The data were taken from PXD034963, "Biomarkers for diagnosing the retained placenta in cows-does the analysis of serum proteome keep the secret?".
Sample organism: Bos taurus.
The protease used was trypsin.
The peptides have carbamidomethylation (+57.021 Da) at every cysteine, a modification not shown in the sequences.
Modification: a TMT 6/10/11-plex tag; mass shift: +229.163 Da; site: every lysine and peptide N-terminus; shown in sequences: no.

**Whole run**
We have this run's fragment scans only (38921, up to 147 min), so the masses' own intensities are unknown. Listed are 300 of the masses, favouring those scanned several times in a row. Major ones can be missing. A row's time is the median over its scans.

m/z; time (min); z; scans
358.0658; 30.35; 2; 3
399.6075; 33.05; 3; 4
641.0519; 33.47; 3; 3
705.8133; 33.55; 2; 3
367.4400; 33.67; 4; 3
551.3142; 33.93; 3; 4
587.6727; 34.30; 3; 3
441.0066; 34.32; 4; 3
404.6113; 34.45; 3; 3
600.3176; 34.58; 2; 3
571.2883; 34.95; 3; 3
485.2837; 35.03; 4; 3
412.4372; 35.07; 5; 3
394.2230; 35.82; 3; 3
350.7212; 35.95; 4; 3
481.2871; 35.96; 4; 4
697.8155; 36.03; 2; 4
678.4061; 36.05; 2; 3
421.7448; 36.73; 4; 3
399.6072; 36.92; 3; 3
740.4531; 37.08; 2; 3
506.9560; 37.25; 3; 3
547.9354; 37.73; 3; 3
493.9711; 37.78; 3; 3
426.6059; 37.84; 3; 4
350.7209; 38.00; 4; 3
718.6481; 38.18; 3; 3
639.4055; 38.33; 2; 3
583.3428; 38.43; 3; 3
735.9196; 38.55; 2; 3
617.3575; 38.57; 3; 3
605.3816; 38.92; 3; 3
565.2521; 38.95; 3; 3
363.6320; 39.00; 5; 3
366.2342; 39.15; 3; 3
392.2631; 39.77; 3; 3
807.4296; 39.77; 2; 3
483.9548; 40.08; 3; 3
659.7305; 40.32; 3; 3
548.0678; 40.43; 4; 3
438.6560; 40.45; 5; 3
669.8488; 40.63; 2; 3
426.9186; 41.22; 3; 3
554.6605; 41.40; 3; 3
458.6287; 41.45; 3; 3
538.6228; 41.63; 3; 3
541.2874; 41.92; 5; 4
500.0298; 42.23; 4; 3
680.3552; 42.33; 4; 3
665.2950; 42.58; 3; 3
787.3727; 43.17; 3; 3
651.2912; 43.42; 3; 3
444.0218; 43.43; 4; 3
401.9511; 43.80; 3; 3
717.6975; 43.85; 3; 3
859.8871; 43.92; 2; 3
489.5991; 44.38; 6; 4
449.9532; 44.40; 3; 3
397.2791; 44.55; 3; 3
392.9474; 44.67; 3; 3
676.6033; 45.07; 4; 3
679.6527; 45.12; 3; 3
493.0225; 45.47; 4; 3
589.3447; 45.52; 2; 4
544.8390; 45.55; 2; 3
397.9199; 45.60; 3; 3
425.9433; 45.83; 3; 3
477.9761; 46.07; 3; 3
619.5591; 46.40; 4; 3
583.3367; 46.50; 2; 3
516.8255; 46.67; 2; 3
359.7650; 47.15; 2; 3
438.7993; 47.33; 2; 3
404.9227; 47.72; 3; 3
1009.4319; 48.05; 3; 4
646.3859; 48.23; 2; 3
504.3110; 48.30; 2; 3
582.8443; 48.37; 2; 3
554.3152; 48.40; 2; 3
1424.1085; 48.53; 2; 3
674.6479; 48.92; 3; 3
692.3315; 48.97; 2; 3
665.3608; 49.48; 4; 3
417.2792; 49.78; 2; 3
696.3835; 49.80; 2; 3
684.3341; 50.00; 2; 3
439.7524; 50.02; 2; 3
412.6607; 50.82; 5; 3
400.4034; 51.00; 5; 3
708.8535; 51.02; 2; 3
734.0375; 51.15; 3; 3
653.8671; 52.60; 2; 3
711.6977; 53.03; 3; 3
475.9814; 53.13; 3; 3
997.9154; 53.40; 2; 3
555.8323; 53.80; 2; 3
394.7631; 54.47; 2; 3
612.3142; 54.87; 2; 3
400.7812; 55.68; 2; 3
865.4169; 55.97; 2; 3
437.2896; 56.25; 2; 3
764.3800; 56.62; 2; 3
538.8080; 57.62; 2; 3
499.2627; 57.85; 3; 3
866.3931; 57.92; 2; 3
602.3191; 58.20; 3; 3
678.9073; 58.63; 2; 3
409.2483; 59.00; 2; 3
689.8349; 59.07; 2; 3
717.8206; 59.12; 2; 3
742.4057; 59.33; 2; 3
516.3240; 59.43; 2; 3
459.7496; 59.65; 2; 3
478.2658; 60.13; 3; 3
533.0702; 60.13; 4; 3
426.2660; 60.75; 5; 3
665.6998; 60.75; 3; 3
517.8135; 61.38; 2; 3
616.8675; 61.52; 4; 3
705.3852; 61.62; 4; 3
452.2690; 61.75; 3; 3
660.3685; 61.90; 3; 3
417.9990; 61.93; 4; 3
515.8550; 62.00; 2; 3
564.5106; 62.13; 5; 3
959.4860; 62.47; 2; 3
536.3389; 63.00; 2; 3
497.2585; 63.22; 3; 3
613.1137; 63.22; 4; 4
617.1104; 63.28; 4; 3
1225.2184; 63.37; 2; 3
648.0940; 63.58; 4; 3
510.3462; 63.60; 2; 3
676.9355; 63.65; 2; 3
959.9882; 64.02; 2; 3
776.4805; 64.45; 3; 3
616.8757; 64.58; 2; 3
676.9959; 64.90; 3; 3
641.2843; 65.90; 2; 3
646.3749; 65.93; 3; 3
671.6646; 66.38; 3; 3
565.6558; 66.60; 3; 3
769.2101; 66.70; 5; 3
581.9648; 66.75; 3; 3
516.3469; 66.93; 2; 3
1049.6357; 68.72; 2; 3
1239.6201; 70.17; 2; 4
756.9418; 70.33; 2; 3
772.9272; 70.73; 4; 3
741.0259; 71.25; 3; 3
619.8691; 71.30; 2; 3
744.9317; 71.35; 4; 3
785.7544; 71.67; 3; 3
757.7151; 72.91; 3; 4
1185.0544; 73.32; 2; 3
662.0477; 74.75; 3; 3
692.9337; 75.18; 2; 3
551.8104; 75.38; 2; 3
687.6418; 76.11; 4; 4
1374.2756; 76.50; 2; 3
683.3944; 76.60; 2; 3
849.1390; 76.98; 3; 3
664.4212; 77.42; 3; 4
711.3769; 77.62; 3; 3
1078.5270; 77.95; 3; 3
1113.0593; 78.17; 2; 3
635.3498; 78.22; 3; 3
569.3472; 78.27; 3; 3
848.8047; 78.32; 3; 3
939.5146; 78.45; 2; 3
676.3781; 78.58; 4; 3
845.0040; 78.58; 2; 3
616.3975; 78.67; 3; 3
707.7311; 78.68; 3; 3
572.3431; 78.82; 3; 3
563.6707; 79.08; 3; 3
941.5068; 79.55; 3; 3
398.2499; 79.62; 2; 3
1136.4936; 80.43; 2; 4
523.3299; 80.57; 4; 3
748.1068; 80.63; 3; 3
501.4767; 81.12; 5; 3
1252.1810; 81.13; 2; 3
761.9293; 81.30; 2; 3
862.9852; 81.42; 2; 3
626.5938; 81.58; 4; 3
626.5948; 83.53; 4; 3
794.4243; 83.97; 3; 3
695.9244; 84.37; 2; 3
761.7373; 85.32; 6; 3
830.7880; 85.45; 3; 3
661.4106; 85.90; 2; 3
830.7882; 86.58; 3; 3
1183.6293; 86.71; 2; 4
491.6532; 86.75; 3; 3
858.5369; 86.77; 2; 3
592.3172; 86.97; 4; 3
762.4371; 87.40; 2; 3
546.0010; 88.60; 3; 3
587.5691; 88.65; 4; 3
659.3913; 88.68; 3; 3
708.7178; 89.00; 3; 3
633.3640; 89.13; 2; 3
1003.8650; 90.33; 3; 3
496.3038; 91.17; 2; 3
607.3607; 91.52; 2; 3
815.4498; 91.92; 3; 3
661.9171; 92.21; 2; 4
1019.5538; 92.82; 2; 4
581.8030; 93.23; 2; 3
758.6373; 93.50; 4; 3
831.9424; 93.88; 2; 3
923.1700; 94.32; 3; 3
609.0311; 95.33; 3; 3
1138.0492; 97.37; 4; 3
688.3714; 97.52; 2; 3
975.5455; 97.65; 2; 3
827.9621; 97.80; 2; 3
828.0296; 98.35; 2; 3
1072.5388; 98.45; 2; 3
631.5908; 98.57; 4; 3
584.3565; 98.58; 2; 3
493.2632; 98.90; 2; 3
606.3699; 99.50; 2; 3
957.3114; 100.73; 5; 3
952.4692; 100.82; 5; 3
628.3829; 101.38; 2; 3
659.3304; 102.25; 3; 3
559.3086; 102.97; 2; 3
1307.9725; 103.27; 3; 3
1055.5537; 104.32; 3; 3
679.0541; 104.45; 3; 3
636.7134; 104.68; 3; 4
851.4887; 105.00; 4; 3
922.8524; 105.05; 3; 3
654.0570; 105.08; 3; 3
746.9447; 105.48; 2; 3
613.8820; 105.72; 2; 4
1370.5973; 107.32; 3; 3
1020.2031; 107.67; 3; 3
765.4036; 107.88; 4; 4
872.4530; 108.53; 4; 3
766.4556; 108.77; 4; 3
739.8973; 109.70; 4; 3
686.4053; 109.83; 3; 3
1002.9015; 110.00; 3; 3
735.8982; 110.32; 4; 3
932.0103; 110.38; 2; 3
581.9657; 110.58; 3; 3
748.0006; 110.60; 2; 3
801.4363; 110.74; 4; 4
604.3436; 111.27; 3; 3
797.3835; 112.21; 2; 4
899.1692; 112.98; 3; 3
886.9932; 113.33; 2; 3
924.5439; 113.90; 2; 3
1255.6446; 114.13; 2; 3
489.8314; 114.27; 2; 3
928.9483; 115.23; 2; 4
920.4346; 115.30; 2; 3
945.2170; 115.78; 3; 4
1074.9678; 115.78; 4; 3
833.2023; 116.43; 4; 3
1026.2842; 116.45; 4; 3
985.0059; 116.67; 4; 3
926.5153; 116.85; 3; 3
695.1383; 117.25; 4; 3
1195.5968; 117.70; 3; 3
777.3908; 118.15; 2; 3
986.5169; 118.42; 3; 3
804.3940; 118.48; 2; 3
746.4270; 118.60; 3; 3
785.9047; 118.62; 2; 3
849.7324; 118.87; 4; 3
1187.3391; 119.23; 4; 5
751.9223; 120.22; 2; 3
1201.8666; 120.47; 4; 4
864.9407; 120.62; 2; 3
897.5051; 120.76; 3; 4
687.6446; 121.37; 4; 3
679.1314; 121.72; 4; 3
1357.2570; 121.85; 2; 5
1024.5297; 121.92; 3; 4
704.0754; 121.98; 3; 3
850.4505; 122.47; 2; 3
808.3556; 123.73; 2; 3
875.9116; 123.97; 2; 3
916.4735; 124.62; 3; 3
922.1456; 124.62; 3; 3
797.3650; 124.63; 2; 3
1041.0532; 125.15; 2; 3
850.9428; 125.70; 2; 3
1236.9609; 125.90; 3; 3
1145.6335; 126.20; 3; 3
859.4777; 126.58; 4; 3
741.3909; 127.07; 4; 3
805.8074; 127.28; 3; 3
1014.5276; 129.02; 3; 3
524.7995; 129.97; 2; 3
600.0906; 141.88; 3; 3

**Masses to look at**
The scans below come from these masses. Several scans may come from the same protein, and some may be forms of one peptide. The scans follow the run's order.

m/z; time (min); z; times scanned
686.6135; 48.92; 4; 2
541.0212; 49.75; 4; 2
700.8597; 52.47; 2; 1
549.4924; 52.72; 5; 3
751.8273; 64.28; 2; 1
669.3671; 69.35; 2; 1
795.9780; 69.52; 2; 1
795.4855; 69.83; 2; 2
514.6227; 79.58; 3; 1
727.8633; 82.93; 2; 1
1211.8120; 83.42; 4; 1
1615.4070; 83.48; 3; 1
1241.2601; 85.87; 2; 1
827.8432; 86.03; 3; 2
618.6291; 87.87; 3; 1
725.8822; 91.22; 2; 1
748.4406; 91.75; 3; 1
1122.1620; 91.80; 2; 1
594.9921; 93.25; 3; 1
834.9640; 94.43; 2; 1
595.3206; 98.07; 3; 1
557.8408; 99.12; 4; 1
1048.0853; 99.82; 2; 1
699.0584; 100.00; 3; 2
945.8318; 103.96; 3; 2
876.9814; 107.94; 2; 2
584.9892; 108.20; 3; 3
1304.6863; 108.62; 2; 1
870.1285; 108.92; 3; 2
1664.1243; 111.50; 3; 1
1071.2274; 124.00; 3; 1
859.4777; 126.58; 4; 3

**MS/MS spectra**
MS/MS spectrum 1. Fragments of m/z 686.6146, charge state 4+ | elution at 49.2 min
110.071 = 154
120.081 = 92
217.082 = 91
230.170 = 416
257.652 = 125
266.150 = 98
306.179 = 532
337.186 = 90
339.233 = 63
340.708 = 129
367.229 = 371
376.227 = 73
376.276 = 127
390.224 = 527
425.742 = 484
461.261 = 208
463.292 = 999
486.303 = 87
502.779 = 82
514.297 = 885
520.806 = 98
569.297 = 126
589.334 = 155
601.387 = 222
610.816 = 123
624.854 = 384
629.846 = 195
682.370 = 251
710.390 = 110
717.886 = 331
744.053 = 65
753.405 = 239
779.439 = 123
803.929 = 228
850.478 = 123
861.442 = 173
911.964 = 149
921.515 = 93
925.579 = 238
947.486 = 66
Peptide: HFPPAAATDTAADAHDPARPGAK - very high, 99%
Peak assignments: 110.071 -> immonium H, 120.081 -> immonium F, 217.082 -> internal-TD, 230.170 -> cleaved tag, 257.652 -> b2 2+, 266.150 -> internal-PPA, 306.179 -> b3 2+, 337.186 -> internal-PPAA, 339.233 -> a1, 367.229 -> b1, 376.276 -> y1, 390.224 -> b5 2+, 425.742 -> b6 2+, 461.261 -> b7 2+, 463.292 -> y7 2+, 486.303 -> a2, 502.779 -> b8-H2O 2+, 514.297 -> b2, 520.806 -> y8 2+, 569.297 -> b9 2+, 589.334 -> y9 2+, 601.387 -> y4, 610.816 -> b10-H2O 2+, 624.854 -> y10 2+, 682.370 -> y11 2+, 717.886 -> y12 2+, 744.053 -> y21 3+, 753.405 -> y13 2+, 779.439 -> b5, 803.929 -> y14 2+, 850.478 -> b6, 861.442 -> y15 2+, 911.964 -> y16 2+, 921.515 -> b7, 925.579 -> y7, 947.486 -> y17 2+

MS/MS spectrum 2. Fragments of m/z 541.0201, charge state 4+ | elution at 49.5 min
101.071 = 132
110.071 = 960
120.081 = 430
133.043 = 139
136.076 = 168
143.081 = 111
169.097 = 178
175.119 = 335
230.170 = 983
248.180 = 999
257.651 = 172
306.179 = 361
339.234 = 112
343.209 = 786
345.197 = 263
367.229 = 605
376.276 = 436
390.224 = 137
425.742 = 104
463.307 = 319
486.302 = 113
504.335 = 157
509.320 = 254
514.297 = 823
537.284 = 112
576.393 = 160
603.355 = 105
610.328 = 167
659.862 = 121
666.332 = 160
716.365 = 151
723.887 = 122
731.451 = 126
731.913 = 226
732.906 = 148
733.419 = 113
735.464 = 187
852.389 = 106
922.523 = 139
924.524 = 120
Compared with scan 1, the neutral mass is about 582.38 Da lighter. Recurring here: that scan's b1, b2, b2 2+, b3 2+, b5 2+ and b6 2+. Shifted by that mass: scan 1's y7 to 343.209 (y3 here).
Peptide: HFPPAAATDTAADAHDPAR - very high, 99%
Peak assignments: 110.071 -> immonium H, 120.081 -> immonium F, 143.081 -> internal-AA, 169.097 -> internal-PA, 175.119 -> y1, 230.170 -> cleaved tag, 257.651 -> b2 2+, 306.179 -> b3 2+, 339.234 -> a1, 343.209 -> y3, 367.229 -> b1, 390.224 -> b5 2+, 425.742 -> b6 2+, 486.302 -> a2, 514.297 -> b2, 666.332 -> y6, 852.389 -> y8

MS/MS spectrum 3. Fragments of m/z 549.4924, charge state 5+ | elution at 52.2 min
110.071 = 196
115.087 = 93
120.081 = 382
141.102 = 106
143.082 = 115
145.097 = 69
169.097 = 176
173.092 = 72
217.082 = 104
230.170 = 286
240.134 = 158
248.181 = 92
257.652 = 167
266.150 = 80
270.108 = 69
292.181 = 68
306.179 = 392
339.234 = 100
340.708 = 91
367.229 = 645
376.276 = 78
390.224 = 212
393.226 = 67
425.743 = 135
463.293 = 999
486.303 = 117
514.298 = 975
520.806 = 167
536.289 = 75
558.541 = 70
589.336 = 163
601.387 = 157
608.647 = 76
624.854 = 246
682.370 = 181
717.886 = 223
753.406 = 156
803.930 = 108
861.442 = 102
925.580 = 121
Same neutral mass as scan 1, in a different charge state, but 3 min later. Recurring here: that scan's y8 2+, y9 2+, y10 2+, y11 2+, y12 2+, y13 2+, y14 2+ and y15 2+.
Peptide: HFPPAAATDTAADAHDPARPGAK - very high, 99%
Peak assignments: 110.071 -> immonium H, 115.087 -> internal-AA-CO, 120.081 -> immonium F, 141.102 -> internal-PA-CO, 143.082 -> internal-AA, 145.097 -> internal-AT-CO, 169.097 -> internal-PA, 173.092 -> internal-AT, 217.082 -> internal-TD, 230.170 -> cleaved tag, 240.134 -> internal-PAA, 257.652 -> b2 2+, 266.150 -> internal-PPA, 306.179 -> b3 2+, 339.234 -> a1, 367.229 -> b1, 376.276 -> y1, 390.224 -> b5 2+, 393.226 -> y9 3+, 425.743 -> b6 2+, 463.293 -> y7 2+, 486.303 -> a2, 514.298 -> b2, 520.806 -> y8 2+, 536.289 -> y14 3+, 589.336 -> y9 2+, 601.387 -> y4, 624.854 -> y10 2+, 682.370 -> y11 2+, 717.886 -> y12 2+, 753.406 -> y13 2+, 803.930 -> y14 2+, 861.442 -> y15 2+, 925.580 -> y7

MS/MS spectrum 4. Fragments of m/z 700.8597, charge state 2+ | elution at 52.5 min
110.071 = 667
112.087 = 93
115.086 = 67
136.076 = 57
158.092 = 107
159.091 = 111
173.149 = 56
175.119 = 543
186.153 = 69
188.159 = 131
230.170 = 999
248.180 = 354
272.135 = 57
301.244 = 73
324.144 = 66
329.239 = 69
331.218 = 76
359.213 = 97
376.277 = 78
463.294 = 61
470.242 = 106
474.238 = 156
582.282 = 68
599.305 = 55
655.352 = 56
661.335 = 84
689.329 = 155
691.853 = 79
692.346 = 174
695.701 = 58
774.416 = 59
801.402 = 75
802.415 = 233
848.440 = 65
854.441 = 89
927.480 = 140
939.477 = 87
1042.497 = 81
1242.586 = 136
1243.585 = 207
Peptide: EDNTIHWTR - very high, 99%
Peak assignments: 110.071 -> immonium H, 112.087 -> immonium R-NH3, 158.092 -> y1-NH3, 159.091 -> immonium W, 175.119 -> y1, 230.170 -> cleaved tag, 324.144 -> internal-HW, 331.218 -> a1, 359.213 -> b1, 470.242 -> b6 2+, 474.238 -> b2, 582.282 -> y4-NH3, 599.305 -> y4, 661.335 -> a4, 689.329 -> b4, 691.853 -> prec-H2O 2+, 692.346 -> prec-NH3 2+, 774.416 -> a5, 802.415 -> b5, 927.480 -> y7, 939.477 -> b6, 1042.497 -> y8

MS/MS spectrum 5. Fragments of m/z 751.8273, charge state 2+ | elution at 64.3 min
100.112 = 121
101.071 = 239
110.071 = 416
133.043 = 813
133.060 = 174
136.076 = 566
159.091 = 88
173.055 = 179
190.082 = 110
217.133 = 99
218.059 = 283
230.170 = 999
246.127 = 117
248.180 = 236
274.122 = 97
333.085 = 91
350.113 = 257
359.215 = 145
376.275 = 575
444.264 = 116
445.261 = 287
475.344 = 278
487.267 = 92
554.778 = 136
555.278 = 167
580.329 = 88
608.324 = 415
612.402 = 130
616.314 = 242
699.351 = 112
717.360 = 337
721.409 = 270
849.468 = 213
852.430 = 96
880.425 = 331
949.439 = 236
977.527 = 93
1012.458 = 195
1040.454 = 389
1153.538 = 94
Peptide: EQETYCICGN - very high, 99%
Peak assignments: 101.071 -> immonium Q, 133.043 -> immonium C(cam), 133.060 -> y1, 136.076 -> immonium Y, 173.055 -> y2-NH3, 190.082 -> y2, 230.170 -> cleaved tag, 333.085 -> y3-NH3, 350.113 -> y3, 359.215 -> b1, 487.267 -> b2, 616.314 -> b3, 699.351 -> b4-H2O, 717.360 -> b4, 852.430 -> a5, 880.425 -> b5, 1012.458 -> a6, 1040.454 -> b6, 1153.538 -> b7

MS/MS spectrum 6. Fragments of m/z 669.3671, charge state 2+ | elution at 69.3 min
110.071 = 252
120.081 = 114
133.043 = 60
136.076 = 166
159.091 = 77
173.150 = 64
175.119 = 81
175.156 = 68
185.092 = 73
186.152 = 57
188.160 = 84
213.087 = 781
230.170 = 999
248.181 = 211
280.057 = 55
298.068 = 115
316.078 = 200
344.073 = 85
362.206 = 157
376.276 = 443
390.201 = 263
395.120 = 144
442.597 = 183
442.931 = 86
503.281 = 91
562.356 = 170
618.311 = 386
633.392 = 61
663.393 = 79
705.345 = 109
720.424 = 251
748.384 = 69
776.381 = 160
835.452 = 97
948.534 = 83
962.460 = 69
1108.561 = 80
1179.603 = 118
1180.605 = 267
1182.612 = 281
Peptide: CLDSAWK - very high, 99%
Peak assignments: 133.043 -> immonium C(cam), 159.091 -> immonium W, 230.170 -> cleaved tag, 362.206 -> a1, 376.276 -> y1, 390.201 -> b1, 503.281 -> b2, 562.356 -> y2, 618.311 -> b3, 633.392 -> y3, 705.345 -> b4, 720.424 -> y4, 748.384 -> a5, 776.381 -> b5, 835.452 -> y5, 948.534 -> y6, 962.460 -> b6

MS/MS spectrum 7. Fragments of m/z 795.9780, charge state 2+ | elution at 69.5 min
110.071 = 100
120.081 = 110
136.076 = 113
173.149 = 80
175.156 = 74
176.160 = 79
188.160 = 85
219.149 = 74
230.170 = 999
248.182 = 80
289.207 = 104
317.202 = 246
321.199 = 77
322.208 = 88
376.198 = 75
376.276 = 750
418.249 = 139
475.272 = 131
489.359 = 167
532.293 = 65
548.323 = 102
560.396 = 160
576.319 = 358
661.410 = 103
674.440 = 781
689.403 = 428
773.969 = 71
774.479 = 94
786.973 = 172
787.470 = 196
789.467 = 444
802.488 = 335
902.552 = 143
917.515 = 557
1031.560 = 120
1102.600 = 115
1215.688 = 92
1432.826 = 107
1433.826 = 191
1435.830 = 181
Peptide: STGTLLN(+0.98)NAIK - very high, 99%
Peak assignments: 230.170 -> cleaved tag, 289.207 -> a1, 317.202 -> b1, 376.276 -> y1, 418.249 -> b2, 475.272 -> b3, 489.359 -> y2, 548.323 -> a4, 560.396 -> y3, 576.319 -> b4, 661.410 -> a5, 674.440 -> y4, 689.403 -> b5, 786.973 -> prec-H2O 2+, 787.470 -> prec-NH3 2+, 789.467 -> y5, 802.488 -> b6, 902.552 -> y6, 917.515 -> b7, 1031.560 -> b8, 1102.600 -> b9, 1215.688 -> b10

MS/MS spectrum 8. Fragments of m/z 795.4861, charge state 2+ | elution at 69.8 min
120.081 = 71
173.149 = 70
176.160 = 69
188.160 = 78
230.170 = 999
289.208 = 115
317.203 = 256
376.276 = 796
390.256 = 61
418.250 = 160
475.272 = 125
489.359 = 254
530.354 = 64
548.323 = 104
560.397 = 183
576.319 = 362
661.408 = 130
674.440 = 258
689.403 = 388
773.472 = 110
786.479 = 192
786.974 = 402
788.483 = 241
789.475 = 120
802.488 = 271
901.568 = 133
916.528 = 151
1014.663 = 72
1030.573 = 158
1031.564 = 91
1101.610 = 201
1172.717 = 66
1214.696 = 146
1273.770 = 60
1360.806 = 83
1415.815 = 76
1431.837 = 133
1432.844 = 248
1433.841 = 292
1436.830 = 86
Against scan 7, this peptide measures about 0.98 Da lighter. Recurring here: that scan's b3, b4, b5, b6, y1, y2, y3 and y4. Moved by the same mass: scan 7's b7 to 916.528, b8 to 1030.573, b9 to 1101.610, b10 to 1214.696, y5 to 788.483.
Peptide: STGTLLNNAIK - very high, 99%
Peak assignments: 230.170 -> cleaved tag, 289.208 -> a1, 317.203 -> b1, 376.276 -> y1, 390.256 -> a2, 418.250 -> b2, 475.272 -> b3, 489.359 -> y2, 548.323 -> a4, 560.397 -> y3, 576.319 -> b4, 661.408 -> a5, 674.440 -> y4, 689.403 -> b5, 786.479 -> prec-H2O 2+, 786.974 -> prec-NH3 2+, 788.483 -> y5, 802.488 -> b6, 901.568 -> y6, 916.528 -> b7, 1030.573 -> b8, 1101.610 -> b9, 1172.717 -> y9, 1214.696 -> b10, 1273.770 -> y10

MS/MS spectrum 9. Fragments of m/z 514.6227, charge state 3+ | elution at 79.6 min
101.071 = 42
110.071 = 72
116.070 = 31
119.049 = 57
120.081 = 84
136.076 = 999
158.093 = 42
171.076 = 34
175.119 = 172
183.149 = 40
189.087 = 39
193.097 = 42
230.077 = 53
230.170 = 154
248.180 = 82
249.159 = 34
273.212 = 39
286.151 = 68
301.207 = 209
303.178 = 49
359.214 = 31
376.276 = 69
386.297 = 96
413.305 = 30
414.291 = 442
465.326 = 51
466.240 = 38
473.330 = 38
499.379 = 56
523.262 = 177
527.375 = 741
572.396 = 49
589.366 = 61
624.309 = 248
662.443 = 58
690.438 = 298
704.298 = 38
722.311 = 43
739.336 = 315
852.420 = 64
Peptide: AILYLN(+0.98)TGYQR - very high, 99%
Peak assignments: 101.071 -> immonium Q, 136.076 -> immonium Y, 158.093 -> y1-NH3, 175.119 -> y1, 230.170 -> cleaved tag, 273.212 -> a1, 286.151 -> y2-NH3, 301.207 -> b1, 303.178 -> y2, 386.297 -> a2, 414.291 -> b2, 466.240 -> y3, 499.379 -> a3, 523.262 -> y4, 527.375 -> b3, 624.309 -> y5, 662.443 -> a4, 690.438 -> b4, 722.311 -> y6-NH3, 739.336 -> y6, 852.420 -> y7

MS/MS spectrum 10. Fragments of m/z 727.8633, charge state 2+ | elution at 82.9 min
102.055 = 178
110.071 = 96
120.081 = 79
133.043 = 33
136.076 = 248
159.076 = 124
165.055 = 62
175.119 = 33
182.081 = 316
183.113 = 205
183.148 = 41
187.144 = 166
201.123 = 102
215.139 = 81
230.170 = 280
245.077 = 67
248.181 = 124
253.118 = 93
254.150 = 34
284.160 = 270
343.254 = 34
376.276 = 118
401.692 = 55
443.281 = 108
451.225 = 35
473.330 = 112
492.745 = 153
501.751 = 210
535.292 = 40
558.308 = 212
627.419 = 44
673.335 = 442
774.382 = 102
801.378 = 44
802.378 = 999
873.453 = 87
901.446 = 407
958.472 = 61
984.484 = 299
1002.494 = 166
Peptide: GGVDDEVTLSAY - very high, 99%
Peak assignments: 102.055 -> immonium E, 136.076 -> immonium Y, 159.076 -> internal-SA, 182.081 -> y1, 183.113 -> internal-VT-H2O, 187.144 -> internal-TL-CO, 201.123 -> internal-VT, 215.139 -> internal-TL, 230.170 -> cleaved tag, 245.077 -> internal-DE, 253.118 -> y2, 443.281 -> b3, 558.308 -> b4, 673.335 -> b5, 774.382 -> a6, 802.378 -> b6, 873.453 -> a7, 901.446 -> b7, 984.484 -> b8-H2O, 1002.494 -> b8

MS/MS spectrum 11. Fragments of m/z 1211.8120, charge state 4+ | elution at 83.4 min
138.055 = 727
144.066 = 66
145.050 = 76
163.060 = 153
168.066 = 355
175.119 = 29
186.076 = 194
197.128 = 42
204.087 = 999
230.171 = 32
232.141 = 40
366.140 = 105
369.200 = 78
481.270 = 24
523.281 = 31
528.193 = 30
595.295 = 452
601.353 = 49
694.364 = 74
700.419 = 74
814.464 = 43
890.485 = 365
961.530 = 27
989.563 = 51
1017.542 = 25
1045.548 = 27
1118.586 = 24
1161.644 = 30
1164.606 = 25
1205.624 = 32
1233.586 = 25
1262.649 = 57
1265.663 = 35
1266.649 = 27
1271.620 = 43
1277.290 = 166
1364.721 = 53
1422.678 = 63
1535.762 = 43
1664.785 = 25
Peptide: no reliable match

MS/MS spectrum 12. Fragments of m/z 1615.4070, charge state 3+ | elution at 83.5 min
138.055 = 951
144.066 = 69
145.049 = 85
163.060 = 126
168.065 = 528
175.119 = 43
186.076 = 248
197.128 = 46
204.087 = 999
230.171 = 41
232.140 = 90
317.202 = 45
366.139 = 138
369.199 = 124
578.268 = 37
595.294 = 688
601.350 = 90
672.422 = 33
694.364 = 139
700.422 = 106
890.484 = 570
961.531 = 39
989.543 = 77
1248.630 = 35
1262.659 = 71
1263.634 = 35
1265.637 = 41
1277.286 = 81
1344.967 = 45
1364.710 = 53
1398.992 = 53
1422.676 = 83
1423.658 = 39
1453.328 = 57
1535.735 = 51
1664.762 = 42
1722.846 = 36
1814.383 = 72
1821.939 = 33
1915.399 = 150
Peptide: unknown

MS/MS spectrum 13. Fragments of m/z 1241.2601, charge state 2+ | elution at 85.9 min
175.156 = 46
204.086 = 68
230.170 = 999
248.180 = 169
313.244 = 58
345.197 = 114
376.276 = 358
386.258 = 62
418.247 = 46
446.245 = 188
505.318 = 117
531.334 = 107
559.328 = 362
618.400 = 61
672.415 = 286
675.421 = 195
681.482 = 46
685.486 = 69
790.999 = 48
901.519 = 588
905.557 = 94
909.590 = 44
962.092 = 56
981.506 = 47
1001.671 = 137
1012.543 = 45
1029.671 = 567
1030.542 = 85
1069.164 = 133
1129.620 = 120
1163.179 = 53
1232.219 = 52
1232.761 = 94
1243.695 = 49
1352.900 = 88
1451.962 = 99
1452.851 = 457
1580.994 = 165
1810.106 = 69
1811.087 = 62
Peptide: DTIIKPLLVEPEGLEK - very high, 99%
Peak assignments: 230.170 -> cleaved tag, 345.197 -> b1, 376.276 -> y1, 418.247 -> a2, 446.245 -> b2, 505.318 -> y2, 531.334 -> a3, 559.328 -> b3, 618.400 -> y3, 672.415 -> b4, 675.421 -> y4, 681.482 -> internal-IIKP, 790.999 -> b10 2+, 901.519 -> y6, 905.557 -> y12 2+, 962.092 -> y13 2+, 1001.671 -> a5, 1012.543 -> y7-H2O, 1029.671 -> b5, 1069.164 -> y15 2+, 1129.620 -> y8, 1352.900 -> b8, 1451.962 -> b9, 1452.851 -> y11, 1580.994 -> b10, 1810.106 -> y12

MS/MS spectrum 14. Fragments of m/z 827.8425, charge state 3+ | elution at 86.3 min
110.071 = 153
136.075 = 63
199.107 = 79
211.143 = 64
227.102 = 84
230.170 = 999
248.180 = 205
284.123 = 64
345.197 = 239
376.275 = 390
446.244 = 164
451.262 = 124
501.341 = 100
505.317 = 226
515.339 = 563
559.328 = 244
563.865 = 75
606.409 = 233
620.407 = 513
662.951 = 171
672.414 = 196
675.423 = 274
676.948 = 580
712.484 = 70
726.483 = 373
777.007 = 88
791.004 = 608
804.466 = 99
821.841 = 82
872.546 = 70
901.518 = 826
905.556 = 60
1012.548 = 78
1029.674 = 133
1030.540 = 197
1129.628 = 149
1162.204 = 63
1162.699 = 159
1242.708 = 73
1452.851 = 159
Same neutral mass as scan 13, in a different charge state and at about the same time. Shared peaks include that scan's b10 2+, y1, y2, y4, y6, y8, y11 and y12 2+.
Peptide: DTIIKPLLVEPEGLEK - very high, 99%
Peak assignments: 199.107 -> internal-EP-CO, 211.143 -> internal-PL, 227.102 -> internal-EP, 230.170 -> cleaved tag, 284.123 -> internal-PEG, 345.197 -> b1, 376.275 -> y1, 446.244 -> b2, 451.262 -> y6 2+, 505.317 -> y2, 515.339 -> b5 2+, 559.328 -> b3, 563.865 -> b6 2+, 620.407 -> b7 2+, 672.414 -> b4, 675.423 -> y4, 676.948 -> b8 2+, 726.483 -> b9 2+, 791.004 -> b10 2+, 804.466 -> y5, 821.841 -> prec-H2O 3+, 901.518 -> y6, 905.556 -> y12 2+, 1012.548 -> y7-H2O, 1029.674 -> b5, 1129.628 -> y8, 1242.708 -> y9, 1452.851 -> y11

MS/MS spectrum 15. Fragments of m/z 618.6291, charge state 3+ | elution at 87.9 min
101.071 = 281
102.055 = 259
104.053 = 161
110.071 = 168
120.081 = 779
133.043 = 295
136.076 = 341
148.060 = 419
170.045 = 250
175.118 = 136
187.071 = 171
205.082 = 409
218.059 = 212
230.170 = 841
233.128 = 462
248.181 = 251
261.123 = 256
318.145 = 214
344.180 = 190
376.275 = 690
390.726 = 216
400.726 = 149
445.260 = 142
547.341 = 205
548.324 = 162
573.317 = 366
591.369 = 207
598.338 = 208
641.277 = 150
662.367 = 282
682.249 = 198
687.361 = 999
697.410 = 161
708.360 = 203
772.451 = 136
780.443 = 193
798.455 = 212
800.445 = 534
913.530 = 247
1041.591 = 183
Peptide: NTQNLLQMPYGCGE - very high, 99%
Peak assignments: 101.071 -> immonium Q, 102.055 -> immonium E, 104.053 -> immonium M, 133.043 -> immonium C(cam), 136.076 -> immonium Y, 148.060 -> y1, 187.071 -> y2-H2O, 205.082 -> y2, 230.170 -> cleaved tag, 318.145 -> internal-PYG, 445.260 -> b2, 573.317 -> b3, 682.249 -> y6, 687.361 -> b4, 772.451 -> a5, 800.445 -> b5, 913.530 -> b6, 1041.591 -> b7

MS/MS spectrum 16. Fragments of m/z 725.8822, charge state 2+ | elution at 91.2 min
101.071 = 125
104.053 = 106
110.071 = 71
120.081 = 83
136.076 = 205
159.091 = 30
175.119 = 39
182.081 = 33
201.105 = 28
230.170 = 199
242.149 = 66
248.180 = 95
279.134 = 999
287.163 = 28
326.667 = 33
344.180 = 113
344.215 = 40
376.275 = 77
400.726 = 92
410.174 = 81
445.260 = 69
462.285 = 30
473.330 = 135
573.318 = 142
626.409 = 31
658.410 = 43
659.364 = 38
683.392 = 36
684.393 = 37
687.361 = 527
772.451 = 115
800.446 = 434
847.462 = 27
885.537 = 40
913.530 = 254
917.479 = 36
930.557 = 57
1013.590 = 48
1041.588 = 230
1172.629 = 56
Compared with scan 15, the neutral mass is about 403.12 Da lighter. Shared peaks include scan 15's b2, b3, b4, b5, b6 and b7. Moved by the same mass: that scan's y6 to 279.134 (y2 here).
Peptide: NTQNLLQMPY - very high, 99%
Peak assignments: 101.071 -> immonium Q, 104.053 -> immonium M, 136.076 -> immonium Y, 182.081 -> y1, 230.170 -> cleaved tag, 242.149 -> internal-LQ, 279.134 -> y2, 344.215 -> b1, 410.174 -> y3, 445.260 -> b2, 573.318 -> b3, 659.364 -> a4, 687.361 -> b4, 772.451 -> a5, 800.446 -> b5, 885.537 -> a6, 913.530 -> b6, 1013.590 -> a7, 1041.588 -> b7, 1172.629 -> b8

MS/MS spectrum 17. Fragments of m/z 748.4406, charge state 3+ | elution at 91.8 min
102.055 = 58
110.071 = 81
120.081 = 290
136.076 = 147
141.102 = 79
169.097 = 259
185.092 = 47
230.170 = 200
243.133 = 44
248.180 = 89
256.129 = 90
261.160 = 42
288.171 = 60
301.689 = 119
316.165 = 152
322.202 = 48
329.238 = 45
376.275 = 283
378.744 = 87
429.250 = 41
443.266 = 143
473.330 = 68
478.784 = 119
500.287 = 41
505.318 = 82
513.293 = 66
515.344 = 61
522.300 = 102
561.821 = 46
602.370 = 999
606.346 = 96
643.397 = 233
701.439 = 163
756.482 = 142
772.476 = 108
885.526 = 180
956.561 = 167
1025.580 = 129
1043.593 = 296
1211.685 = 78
Peptide: VSVQLEASPAFLAVPEK - very high, 99%
Peak assignments: 102.055 -> immonium E, 120.081 -> immonium F, 141.102 -> internal-PA-CO, 169.097 -> internal-PA, 185.092 -> internal-SP, 230.170 -> cleaved tag, 243.133 -> internal-LE, 256.129 -> internal-ASP, 261.160 -> internal-FL, 301.689 -> y3 2+, 316.165 -> internal-PAF, 329.238 -> b1, 376.275 -> y1, 429.250 -> internal-PAFL, 500.287 -> internal-PAFLA, 505.318 -> y2, 602.370 -> y3, 643.397 -> b4, 701.439 -> y4, 756.482 -> b5, 772.476 -> y5, 885.526 -> b6, 956.561 -> b7, 1025.580 -> b8-H2O, 1043.593 -> b8, 1211.685 -> b10

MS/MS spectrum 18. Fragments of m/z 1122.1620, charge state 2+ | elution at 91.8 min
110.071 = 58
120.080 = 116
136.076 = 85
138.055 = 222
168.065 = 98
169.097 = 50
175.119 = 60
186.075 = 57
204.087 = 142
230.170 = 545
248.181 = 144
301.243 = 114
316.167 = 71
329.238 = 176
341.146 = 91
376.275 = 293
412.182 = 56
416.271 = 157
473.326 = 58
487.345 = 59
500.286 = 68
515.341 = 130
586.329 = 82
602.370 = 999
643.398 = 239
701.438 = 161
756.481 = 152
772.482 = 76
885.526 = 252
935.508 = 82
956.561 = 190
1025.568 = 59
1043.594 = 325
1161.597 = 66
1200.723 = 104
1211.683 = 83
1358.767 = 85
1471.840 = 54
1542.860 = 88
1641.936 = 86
Same neutral mass as scan 17, at another charge and at about the same time. Shared peaks include scan 17's b6, b7, b8, b10, y1, y3, y4 and y5.
Peptide: VSVQLEASPAFLAVPEK - very high, 99%
Peak assignments: 120.080 -> immonium F, 169.097 -> internal-PA, 230.170 -> cleaved tag, 301.243 -> a1, 316.167 -> internal-PAF, 329.238 -> b1, 376.275 -> y1, 416.271 -> b2, 487.345 -> a3, 500.286 -> internal-PAFLA, 515.341 -> b3, 602.370 -> y3, 643.398 -> b4, 701.438 -> y4, 756.481 -> b5, 772.482 -> y5, 885.526 -> b6, 956.561 -> b7, 1025.568 -> b8-H2O, 1043.594 -> b8, 1200.723 -> y9, 1211.683 -> b10, 1358.767 -> b11, 1471.840 -> b12, 1542.860 -> b13, 1641.936 -> b14

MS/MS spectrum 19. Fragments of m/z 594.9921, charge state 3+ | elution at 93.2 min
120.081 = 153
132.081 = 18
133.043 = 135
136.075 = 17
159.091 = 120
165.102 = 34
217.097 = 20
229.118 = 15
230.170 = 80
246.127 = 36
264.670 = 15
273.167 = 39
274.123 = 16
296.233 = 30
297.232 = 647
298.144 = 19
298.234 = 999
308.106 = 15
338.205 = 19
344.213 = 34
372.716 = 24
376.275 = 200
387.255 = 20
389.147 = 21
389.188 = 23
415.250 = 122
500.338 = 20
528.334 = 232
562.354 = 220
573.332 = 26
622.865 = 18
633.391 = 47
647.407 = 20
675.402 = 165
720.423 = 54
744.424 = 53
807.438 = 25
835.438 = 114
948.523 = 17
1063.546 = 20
Relative to scan 6, this peptide measures about 445.23 Da heavier. Shared peaks include scan 6's y1, y2, y3 and y4. Moved by the same mass: scan 6's b1 to 835.438 (b5 here), b2 to 948.523 (b6 here), b3 to 1063.546 (b7 here).
Peptide: NALFCLDSAWK - very high, 99%
Peak assignments: 120.081 -> immonium F, 133.043 -> immonium C(cam), 159.091 -> immonium W, 229.118 -> internal-LD, 230.170 -> cleaved tag, 246.127 -> internal-CL-CO, 273.167 -> y2-NH3 2+, 274.123 -> internal-CL, 308.106 -> internal-FC, 344.213 -> b1, 376.275 -> y1, 387.255 -> a2, 389.147 -> internal-CLD, 415.250 -> b2, 500.338 -> a3, 528.334 -> b3, 562.354 -> y2, 633.391 -> y3, 647.407 -> a4, 675.402 -> b4, 720.423 -> y4, 807.438 -> a5, 835.438 -> b5, 948.523 -> b6, 1063.546 -> b7

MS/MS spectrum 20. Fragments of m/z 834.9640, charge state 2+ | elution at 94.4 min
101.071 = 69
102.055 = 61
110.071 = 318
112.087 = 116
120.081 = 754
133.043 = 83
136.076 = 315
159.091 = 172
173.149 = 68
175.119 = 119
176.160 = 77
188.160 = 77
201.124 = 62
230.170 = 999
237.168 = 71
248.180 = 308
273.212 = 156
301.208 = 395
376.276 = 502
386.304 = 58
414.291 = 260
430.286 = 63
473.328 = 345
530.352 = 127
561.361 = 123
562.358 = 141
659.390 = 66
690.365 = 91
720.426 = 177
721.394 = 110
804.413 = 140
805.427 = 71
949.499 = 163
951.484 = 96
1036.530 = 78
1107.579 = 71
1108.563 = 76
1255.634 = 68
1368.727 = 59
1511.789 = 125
Against scan 19, this peptide measures about 114.04 Da lighter. Recurring here: scan 19's y1, y2 and y4. Moved by the same mass: scan 19's b2 to 301.208 (b1 here), b3 to 414.291 (b2 here), b4 to 561.361 (b3 here), b5 to 721.394 (b4 here), b7 to 949.499 (b6 here).
Peptide: ALFCLDSAWK - very high, 99%
Peak assignments: 120.081 -> immonium F, 133.043 -> immonium C(cam), 159.091 -> immonium W, 230.170 -> cleaved tag, 273.212 -> a1, 301.208 -> b1, 376.276 -> y1, 414.291 -> b2, 561.361 -> b3, 562.358 -> y2, 720.426 -> y4, 721.394 -> b4, 949.499 -> b6, 1036.530 -> b7, 1107.579 -> b8, 1108.563 -> y7, 1255.634 -> y8, 1368.727 -> y9

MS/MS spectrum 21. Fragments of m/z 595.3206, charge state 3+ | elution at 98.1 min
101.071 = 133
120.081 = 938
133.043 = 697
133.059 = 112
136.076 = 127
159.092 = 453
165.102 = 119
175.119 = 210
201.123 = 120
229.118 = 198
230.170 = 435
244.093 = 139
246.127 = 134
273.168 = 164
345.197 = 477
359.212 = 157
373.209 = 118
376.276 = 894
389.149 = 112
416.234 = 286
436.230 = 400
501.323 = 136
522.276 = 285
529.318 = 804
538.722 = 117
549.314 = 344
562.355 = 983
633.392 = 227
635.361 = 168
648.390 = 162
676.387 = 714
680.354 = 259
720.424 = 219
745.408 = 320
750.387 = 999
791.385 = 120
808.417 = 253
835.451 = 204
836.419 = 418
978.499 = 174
Against scan 19, the neutral mass is about 0.99 Da heavier. Shared peaks include that scan's y1, y2, y3 and y4. Shifted by that mass: scan 19's b1 to 345.197, b2 to 416.234, b3 to 529.318, b4 to 676.387, b5 to 836.419.
Peptide: N(+0.98)ALFCLDSAWK - very high, 99%
Peak assignments: 120.081 -> immonium F, 133.043 -> immonium C(cam), 159.092 -> immonium W, 201.123 -> internal-LD-CO, 229.118 -> internal-LD, 230.170 -> cleaved tag, 273.168 -> y2-NH3 2+, 345.197 -> b1, 376.276 -> y1, 389.149 -> internal-CLD, 416.234 -> b2, 501.323 -> a3, 529.318 -> b3, 562.355 -> y2, 633.392 -> y3, 648.390 -> a4, 676.387 -> b4, 720.424 -> y4, 808.417 -> a5, 835.451 -> y5, 836.419 -> b5

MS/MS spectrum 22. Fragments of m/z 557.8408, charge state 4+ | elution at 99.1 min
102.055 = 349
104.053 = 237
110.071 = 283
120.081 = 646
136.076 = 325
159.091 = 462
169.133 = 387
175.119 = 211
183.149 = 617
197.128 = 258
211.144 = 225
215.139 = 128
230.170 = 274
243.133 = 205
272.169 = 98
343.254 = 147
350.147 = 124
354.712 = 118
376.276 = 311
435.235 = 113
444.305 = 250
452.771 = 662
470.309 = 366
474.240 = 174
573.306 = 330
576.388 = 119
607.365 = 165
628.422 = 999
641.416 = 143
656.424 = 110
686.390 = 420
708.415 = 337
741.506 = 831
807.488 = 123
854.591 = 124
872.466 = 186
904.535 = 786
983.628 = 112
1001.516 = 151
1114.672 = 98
Peptide: ITIALLEMPLPVTHPVVR - very high, 99%
Peak assignments: 102.055 -> immonium E, 104.053 -> immonium M, 110.071 -> immonium H, 169.133 -> internal-PV-CO, 175.119 -> y1, 183.149 -> internal-PL-CO, 197.128 -> internal-PV, 211.144 -> internal-PL, 215.139 -> internal-TI, 230.170 -> cleaved tag, 243.133 -> internal-LE, 343.254 -> b1, 354.712 -> y6 2+, 435.235 -> internal-PVTH, 444.305 -> b2, 452.771 -> y8 2+, 470.309 -> y4, 607.365 -> y5, 628.422 -> b4, 708.415 -> y6, 741.506 -> b5, 807.488 -> y7, 854.591 -> b6, 904.535 -> y8, 983.628 -> b7, 1114.672 -> b8

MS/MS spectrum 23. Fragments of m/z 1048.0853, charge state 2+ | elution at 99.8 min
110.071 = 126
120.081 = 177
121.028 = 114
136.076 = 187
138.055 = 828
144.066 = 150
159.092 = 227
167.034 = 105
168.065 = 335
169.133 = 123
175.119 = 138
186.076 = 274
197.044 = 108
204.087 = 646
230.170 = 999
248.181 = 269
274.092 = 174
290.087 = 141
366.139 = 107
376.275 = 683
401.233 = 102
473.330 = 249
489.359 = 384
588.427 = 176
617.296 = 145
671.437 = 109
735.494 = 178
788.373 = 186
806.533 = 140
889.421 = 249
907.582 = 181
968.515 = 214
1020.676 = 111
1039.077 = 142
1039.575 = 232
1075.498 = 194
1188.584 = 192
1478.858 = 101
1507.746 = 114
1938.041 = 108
Peptide: GNSEGNTWLTAFVLK - very high, 99%
Peak assignments: 120.081 -> immonium F, 159.092 -> immonium W, 230.170 -> cleaved tag, 376.275 -> y1, 401.233 -> b2, 489.359 -> y2, 588.427 -> y3, 735.494 -> y4, 788.373 -> b6, 806.533 -> y5, 889.421 -> b7, 907.582 -> y6, 1039.077 -> prec-H2O 2+, 1039.575 -> prec-NH3 2+, 1075.498 -> b8, 1188.584 -> b9, 1478.858 -> y11, 1507.746 -> b12

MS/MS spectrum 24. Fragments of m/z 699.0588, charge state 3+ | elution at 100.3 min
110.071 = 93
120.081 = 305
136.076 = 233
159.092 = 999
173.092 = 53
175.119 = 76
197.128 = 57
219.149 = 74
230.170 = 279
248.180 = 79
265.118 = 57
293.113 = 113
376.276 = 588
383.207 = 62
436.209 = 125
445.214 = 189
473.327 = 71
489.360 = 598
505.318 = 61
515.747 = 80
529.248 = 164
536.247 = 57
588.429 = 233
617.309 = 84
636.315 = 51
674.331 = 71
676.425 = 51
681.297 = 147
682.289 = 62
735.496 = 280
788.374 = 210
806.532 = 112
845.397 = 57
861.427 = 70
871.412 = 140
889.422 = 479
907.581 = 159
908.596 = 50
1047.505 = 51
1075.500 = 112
Same neutral mass as scan 23, in a different charge state and at about the same time. Shared peaks include scan 23's b7, b8, y1, y2, y3, y4, y5 and y6.
Peptide: GNSEGNTWLTAFVLK - very high, 99%
Peak assignments: 120.081 -> immonium F, 159.092 -> immonium W, 173.092 -> internal-TA, 230.170 -> cleaved tag, 376.276 -> y1, 489.360 -> y2, 588.429 -> y3, 617.309 -> b4, 674.331 -> b5, 735.496 -> y4, 788.374 -> b6, 806.532 -> y5, 861.427 -> a7, 871.412 -> b7-H2O, 889.422 -> b7, 907.581 -> y6, 1047.505 -> a8, 1075.500 -> b8

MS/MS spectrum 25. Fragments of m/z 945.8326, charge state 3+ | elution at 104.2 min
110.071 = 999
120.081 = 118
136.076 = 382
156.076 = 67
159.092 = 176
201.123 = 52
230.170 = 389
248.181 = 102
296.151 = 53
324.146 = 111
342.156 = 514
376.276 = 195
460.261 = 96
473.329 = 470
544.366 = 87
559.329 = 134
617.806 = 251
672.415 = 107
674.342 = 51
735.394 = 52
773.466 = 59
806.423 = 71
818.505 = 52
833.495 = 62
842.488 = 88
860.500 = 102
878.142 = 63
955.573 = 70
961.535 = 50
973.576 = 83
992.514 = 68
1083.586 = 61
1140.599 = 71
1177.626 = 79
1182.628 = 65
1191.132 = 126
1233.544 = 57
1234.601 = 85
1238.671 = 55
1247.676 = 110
Peptide: TEVLTSLYEEAVKEDNTIHW - very high, 99%
Peak assignments: 110.071 -> immonium H, 136.076 -> immonium Y, 159.092 -> immonium W, 201.123 -> internal-SL, 230.170 -> cleaved tag, 324.146 -> y2-H2O, 342.156 -> y2, 460.261 -> b2, 559.329 -> b3, 672.415 -> b4, 773.466 -> b5, 842.488 -> b6-H2O, 860.500 -> b6, 955.573 -> b7-H2O, 961.535 -> b13 2+, 973.576 -> b7, 1083.586 -> b15 2+, 1140.599 -> b16 2+, 1182.628 -> b17-NH3 2+, 1191.132 -> b17 2+, 1238.671 -> b18-H2O 2+, 1247.676 -> b18 2+

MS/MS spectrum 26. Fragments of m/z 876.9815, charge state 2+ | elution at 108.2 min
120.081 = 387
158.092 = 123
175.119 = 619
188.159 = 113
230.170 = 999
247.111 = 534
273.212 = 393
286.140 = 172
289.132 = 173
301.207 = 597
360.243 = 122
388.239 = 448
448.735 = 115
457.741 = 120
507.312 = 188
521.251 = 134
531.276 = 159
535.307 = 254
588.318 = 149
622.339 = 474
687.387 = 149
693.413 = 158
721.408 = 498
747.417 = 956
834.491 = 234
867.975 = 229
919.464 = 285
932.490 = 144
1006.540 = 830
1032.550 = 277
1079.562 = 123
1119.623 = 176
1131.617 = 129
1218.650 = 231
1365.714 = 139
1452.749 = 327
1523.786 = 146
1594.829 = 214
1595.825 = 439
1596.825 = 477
Peptide: ASFSVLGDILGSAMR - very high, 99%
Peak assignments: 120.081 -> immonium F, 158.092 -> y1-NH3, 175.119 -> y1, 230.170 -> cleaved tag, 273.212 -> a1, 286.140 -> internal-LGD, 289.132 -> y2-NH3, 301.207 -> b1, 360.243 -> a2, 388.239 -> b2, 507.312 -> a3, 521.251 -> y5, 535.307 -> b3, 622.339 -> b4, 693.413 -> a5, 721.408 -> b5, 747.417 -> y7, 834.491 -> b6, 867.975 -> prec-H2O 2+, 919.464 -> y9, 1006.540 -> b8, 1032.550 -> y10, 1119.623 -> b9, 1131.617 -> y11, 1218.650 -> y12, 1365.714 -> y13, 1452.749 -> y14

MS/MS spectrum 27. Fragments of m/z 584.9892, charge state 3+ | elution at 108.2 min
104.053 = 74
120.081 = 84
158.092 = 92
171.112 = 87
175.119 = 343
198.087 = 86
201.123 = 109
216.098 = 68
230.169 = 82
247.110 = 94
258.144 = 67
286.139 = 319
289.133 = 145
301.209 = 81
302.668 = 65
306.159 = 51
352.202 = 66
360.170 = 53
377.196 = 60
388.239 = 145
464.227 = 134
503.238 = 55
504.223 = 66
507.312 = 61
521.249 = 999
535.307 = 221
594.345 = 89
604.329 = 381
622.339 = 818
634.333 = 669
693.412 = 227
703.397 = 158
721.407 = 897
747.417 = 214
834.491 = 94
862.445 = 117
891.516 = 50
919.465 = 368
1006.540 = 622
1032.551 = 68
The same neutral mass as scan 26, at another charge and at about the same time. The peaks in common include scan 26's b5, b6, b8, y1, y5, y7, y9 and y10.
Peptide: ASFSVLGDILGSAMR - very high, 99%
Peak assignments: 104.053 -> immonium M, 120.081 -> immonium F, 158.092 -> y1-NH3, 171.112 -> internal-LG, 175.119 -> y1, 198.087 -> internal-GSA-H2O, 216.098 -> internal-GSA, 230.169 -> cleaved tag, 258.144 -> internal-LGS, 286.139 -> internal-LGD, 289.133 -> y2-NH3, 301.209 -> b1, 306.159 -> y2, 360.170 -> y3-NH3, 377.196 -> y3, 388.239 -> b2, 464.227 -> y4, 503.238 -> y5-H2O, 504.223 -> y5-NH3, 507.312 -> a3, 521.249 -> y5, 535.307 -> b3, 594.345 -> a4, 604.329 -> b4-H2O, 622.339 -> b4, 634.333 -> y6, 693.412 -> a5, 703.397 -> b5-H2O, 721.407 -> b5, 747.417 -> y7, 834.491 -> b6, 862.445 -> y8, 891.516 -> b7, 919.465 -> y9, 1006.540 -> b8, 1032.551 -> y10

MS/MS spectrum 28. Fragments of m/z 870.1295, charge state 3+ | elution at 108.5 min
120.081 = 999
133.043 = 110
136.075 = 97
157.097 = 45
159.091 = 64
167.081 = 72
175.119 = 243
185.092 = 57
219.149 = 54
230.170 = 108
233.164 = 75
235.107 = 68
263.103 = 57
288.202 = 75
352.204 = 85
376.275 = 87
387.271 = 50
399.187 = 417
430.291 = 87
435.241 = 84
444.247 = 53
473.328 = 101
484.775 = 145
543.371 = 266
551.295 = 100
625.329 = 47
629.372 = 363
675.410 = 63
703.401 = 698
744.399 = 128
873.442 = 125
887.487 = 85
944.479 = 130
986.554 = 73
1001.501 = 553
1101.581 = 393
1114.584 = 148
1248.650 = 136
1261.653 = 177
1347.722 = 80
Peptide: SLLCPSVDFVFLGAEDGGQVLR - very high, 99%
Peak assignments: 120.081 -> immonium F, 133.043 -> immonium C(cam), 157.097 -> internal-PS-CO, 167.081 -> internal-PS-H2O, 175.119 -> y1, 185.092 -> internal-PS, 230.170 -> cleaved tag, 235.107 -> internal-DF-CO, 263.103 -> internal-DF, 288.202 -> y2, 387.271 -> y3, 399.187 -> internal-PSVD, 430.291 -> b2, 543.371 -> b3, 629.372 -> y6, 675.410 -> a4, 703.401 -> b4, 744.399 -> y7, 873.442 -> y8, 887.487 -> b6, 944.479 -> y9, 986.554 -> b7, 1001.501 -> y10, 1101.581 -> b8, 1114.584 -> y11, 1248.650 -> b9, 1261.653 -> y12, 1347.722 -> b10

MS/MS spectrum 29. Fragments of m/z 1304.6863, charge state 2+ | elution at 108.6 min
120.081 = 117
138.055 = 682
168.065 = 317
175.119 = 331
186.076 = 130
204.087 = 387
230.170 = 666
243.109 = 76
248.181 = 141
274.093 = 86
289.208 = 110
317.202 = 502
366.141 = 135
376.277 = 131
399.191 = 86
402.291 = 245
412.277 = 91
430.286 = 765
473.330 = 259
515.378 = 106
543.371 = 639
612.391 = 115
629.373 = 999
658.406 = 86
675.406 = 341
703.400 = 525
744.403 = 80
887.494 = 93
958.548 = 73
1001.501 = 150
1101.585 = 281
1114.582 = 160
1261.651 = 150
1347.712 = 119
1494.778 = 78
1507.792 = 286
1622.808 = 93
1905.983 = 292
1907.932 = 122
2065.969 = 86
Same neutral mass as scan 28, at another charge and at about the same time. Shared peaks include that scan's b8, b10, y1, y6, y7, y10, y11 and y12.
Peptide: SLLCPSVDFVFLGAEDGGQVLR - very high, 99%
Peak assignments: 120.081 -> immonium F, 175.119 -> y1, 230.170 -> cleaved tag, 243.109 -> internal-GGQ, 289.208 -> a1, 317.202 -> b1, 402.291 -> a2, 412.277 -> b2-H2O, 430.286 -> b2, 515.378 -> a3, 543.371 -> b3, 629.373 -> y6, 675.406 -> a4, 703.400 -> b4, 744.403 -> y7, 887.494 -> b6, 1001.501 -> y10, 1101.585 -> b8, 1114.582 -> y11, 1261.651 -> y12, 1347.712 -> b10, 1494.778 -> b11, 1507.792 -> y14, 1622.808 -> y15, 1905.983 -> y18

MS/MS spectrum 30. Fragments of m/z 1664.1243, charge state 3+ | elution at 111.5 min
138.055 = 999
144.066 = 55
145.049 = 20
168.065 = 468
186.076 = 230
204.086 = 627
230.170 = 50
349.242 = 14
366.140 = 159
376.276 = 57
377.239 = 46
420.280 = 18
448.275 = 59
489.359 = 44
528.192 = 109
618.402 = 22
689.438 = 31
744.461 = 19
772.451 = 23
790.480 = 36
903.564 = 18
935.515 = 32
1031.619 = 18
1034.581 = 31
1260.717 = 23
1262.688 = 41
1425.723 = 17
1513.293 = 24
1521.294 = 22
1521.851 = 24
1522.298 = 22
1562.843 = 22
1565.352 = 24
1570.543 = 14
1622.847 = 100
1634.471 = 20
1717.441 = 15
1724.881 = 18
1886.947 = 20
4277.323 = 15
Peptide: not identified

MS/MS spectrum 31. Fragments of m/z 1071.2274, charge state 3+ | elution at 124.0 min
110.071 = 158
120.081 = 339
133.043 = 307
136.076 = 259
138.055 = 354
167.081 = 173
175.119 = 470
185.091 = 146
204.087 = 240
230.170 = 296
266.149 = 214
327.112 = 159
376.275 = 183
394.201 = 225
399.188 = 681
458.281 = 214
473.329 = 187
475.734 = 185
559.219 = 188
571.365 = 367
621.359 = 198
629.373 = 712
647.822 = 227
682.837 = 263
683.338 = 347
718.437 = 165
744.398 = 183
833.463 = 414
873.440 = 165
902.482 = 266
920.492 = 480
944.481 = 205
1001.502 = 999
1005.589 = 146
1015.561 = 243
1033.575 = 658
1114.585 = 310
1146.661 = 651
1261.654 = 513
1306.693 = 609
Relative to scan 28, this peptide measures about 603.29 Da heavier. Shared peaks include that scan's y1, y6, y7, y8, y9, y10, y11 and y12. Shifted by that mass: scan 28's b2 to 1033.575 (b7 here), b3 to 1146.661 (b8 here), b4 to 1306.693 (b9 here).
Peptide: EVIFN(+0.98)SLLCPSVDFVFLGAEDGGQVLR - very high, 99%
Peak assignments: 120.081 -> immonium F, 133.043 -> immonium C(cam), 167.081 -> internal-PS-H2O, 175.119 -> y1, 185.091 -> internal-PS, 230.170 -> cleaved tag, 399.188 -> internal-PSVD, 458.281 -> b2, 571.365 -> b3, 629.373 -> y6, 718.437 -> b4, 744.398 -> y7, 833.463 -> b5, 873.440 -> y8, 902.482 -> b6-H2O, 920.492 -> b6, 944.481 -> y9, 1001.502 -> y10, 1015.561 -> b7-H2O, 1033.575 -> b7, 1114.585 -> y11, 1146.661 -> b8, 1261.654 -> y12, 1306.693 -> b9

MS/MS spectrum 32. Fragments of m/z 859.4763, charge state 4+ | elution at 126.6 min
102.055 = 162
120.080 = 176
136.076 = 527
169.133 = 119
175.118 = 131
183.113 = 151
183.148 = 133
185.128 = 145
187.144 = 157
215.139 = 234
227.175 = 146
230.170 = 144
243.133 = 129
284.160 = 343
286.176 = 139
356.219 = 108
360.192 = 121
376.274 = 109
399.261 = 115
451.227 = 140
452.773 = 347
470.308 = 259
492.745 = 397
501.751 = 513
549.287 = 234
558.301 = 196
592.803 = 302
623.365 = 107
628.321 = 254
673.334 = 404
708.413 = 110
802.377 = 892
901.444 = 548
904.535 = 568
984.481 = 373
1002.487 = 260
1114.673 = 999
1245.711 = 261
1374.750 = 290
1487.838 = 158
Relative to scan 22, the neutral mass is about 1206.54 Da heavier. Recurring here: scan 22's y1, y4, y6, y8 and y8 2+.
Peptide: GGVDDEVTLSAYITIALLEMPLPVTHPVVR - high, 90%
Peak assignments: 102.055 -> immonium E, 136.076 -> immonium Y, 175.118 -> y1, 185.128 -> internal-IA, 187.144 -> internal-TL-CO, 215.139 -> internal-TL, 227.175 -> internal-LL, 230.170 -> cleaved tag, 243.133 -> internal-LE, 286.176 -> internal-TIA, 356.219 -> internal-LLE, 399.261 -> internal-ITIA, 452.773 -> y8 2+, 470.308 -> y4, 558.301 -> b4, 623.365 -> y11 2+, 673.334 -> b5, 708.413 -> y6, 802.377 -> b6, 901.444 -> b7, 904.535 -> y8, 984.481 -> b8-H2O, 1002.487 -> b8, 1114.673 -> y10, 1245.711 -> y11, 1374.750 -> y12, 1487.838 -> y13

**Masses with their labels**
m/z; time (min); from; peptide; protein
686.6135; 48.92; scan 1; HFPPAAATDTAADAHDPARPGAK; A2M
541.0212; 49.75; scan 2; HFPPAAATDTAADAHDPAR; A2M
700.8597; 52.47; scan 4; EDNTIHWTR; A2M
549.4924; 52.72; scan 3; HFPPAAATDTAADAHDPARPGAK; A2M
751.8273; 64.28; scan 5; EQETYCICGN; A2M
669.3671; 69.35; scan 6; CLDSAWK; A2M
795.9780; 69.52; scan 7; STGTLLN(+0.98)NAIK; A2M
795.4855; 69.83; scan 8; STGTLLNNAIK; A2M
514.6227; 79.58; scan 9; AILYLN(+0.98)TGYQR; A2M
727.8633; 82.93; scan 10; GGVDDEVTLSAY; A2M
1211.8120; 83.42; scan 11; no label; -
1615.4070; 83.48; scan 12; no label; -
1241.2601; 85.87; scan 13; DTIIKPLLVEPEGLEK; A2M
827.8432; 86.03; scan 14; DTIIKPLLVEPEGLEK; A2M
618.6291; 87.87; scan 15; NTQNLLQMPYGCGE; A2M
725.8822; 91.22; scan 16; NTQNLLQMPY; A2M
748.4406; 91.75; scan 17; VSVQLEASPAFLAVPEK; A2M
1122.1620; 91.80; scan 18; VSVQLEASPAFLAVPEK; A2M
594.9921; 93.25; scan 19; NALFCLDSAWK; A2M
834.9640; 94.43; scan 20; ALFCLDSAWK; A2M
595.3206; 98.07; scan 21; N(+0.98)ALFCLDSAWK; A2M
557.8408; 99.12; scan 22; ITIALLEMPLPVTHPVVR; A2M
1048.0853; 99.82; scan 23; GNSEGNTWLTAFVLK; A2M
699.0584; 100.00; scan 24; GNSEGNTWLTAFVLK; A2M
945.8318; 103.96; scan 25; TEVLTSLYEEAVKEDNTIHW; A2M
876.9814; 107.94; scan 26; ASFSVLGDILGSAMR; A2M
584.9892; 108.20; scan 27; ASFSVLGDILGSAMR; A2M
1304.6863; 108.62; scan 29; SLLCPSVDFVFLGAEDGGQVLR; A2M
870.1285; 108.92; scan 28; SLLCPSVDFVFLGAEDGGQVLR; A2M
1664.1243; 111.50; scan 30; no label; -
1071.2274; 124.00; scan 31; EVIFN(+0.98)SLLCPSVDFVFLGAEDGGQVLR; A2M
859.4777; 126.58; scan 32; GGVDDEVTLSAYITIALLEMPLPVTHPVVR; A2M

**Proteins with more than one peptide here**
- Scans 1, 2, 3, 4, 5, 6, 7, 8, 9, 10, 13, 14, 15, 16, 17, 18, 19, 20, 21, 22, 23, 24, 25, 26, 27, 28, 29, 31 and 32: 21 peptides of Alpha-2-macroglobulin (A2M, Q7SIH1). These scans cover residues 826-852, 898-963, 983-1011, 1041-1051, 1070-1084, 1119-1170 and 1201-1222 of its 1510 residues.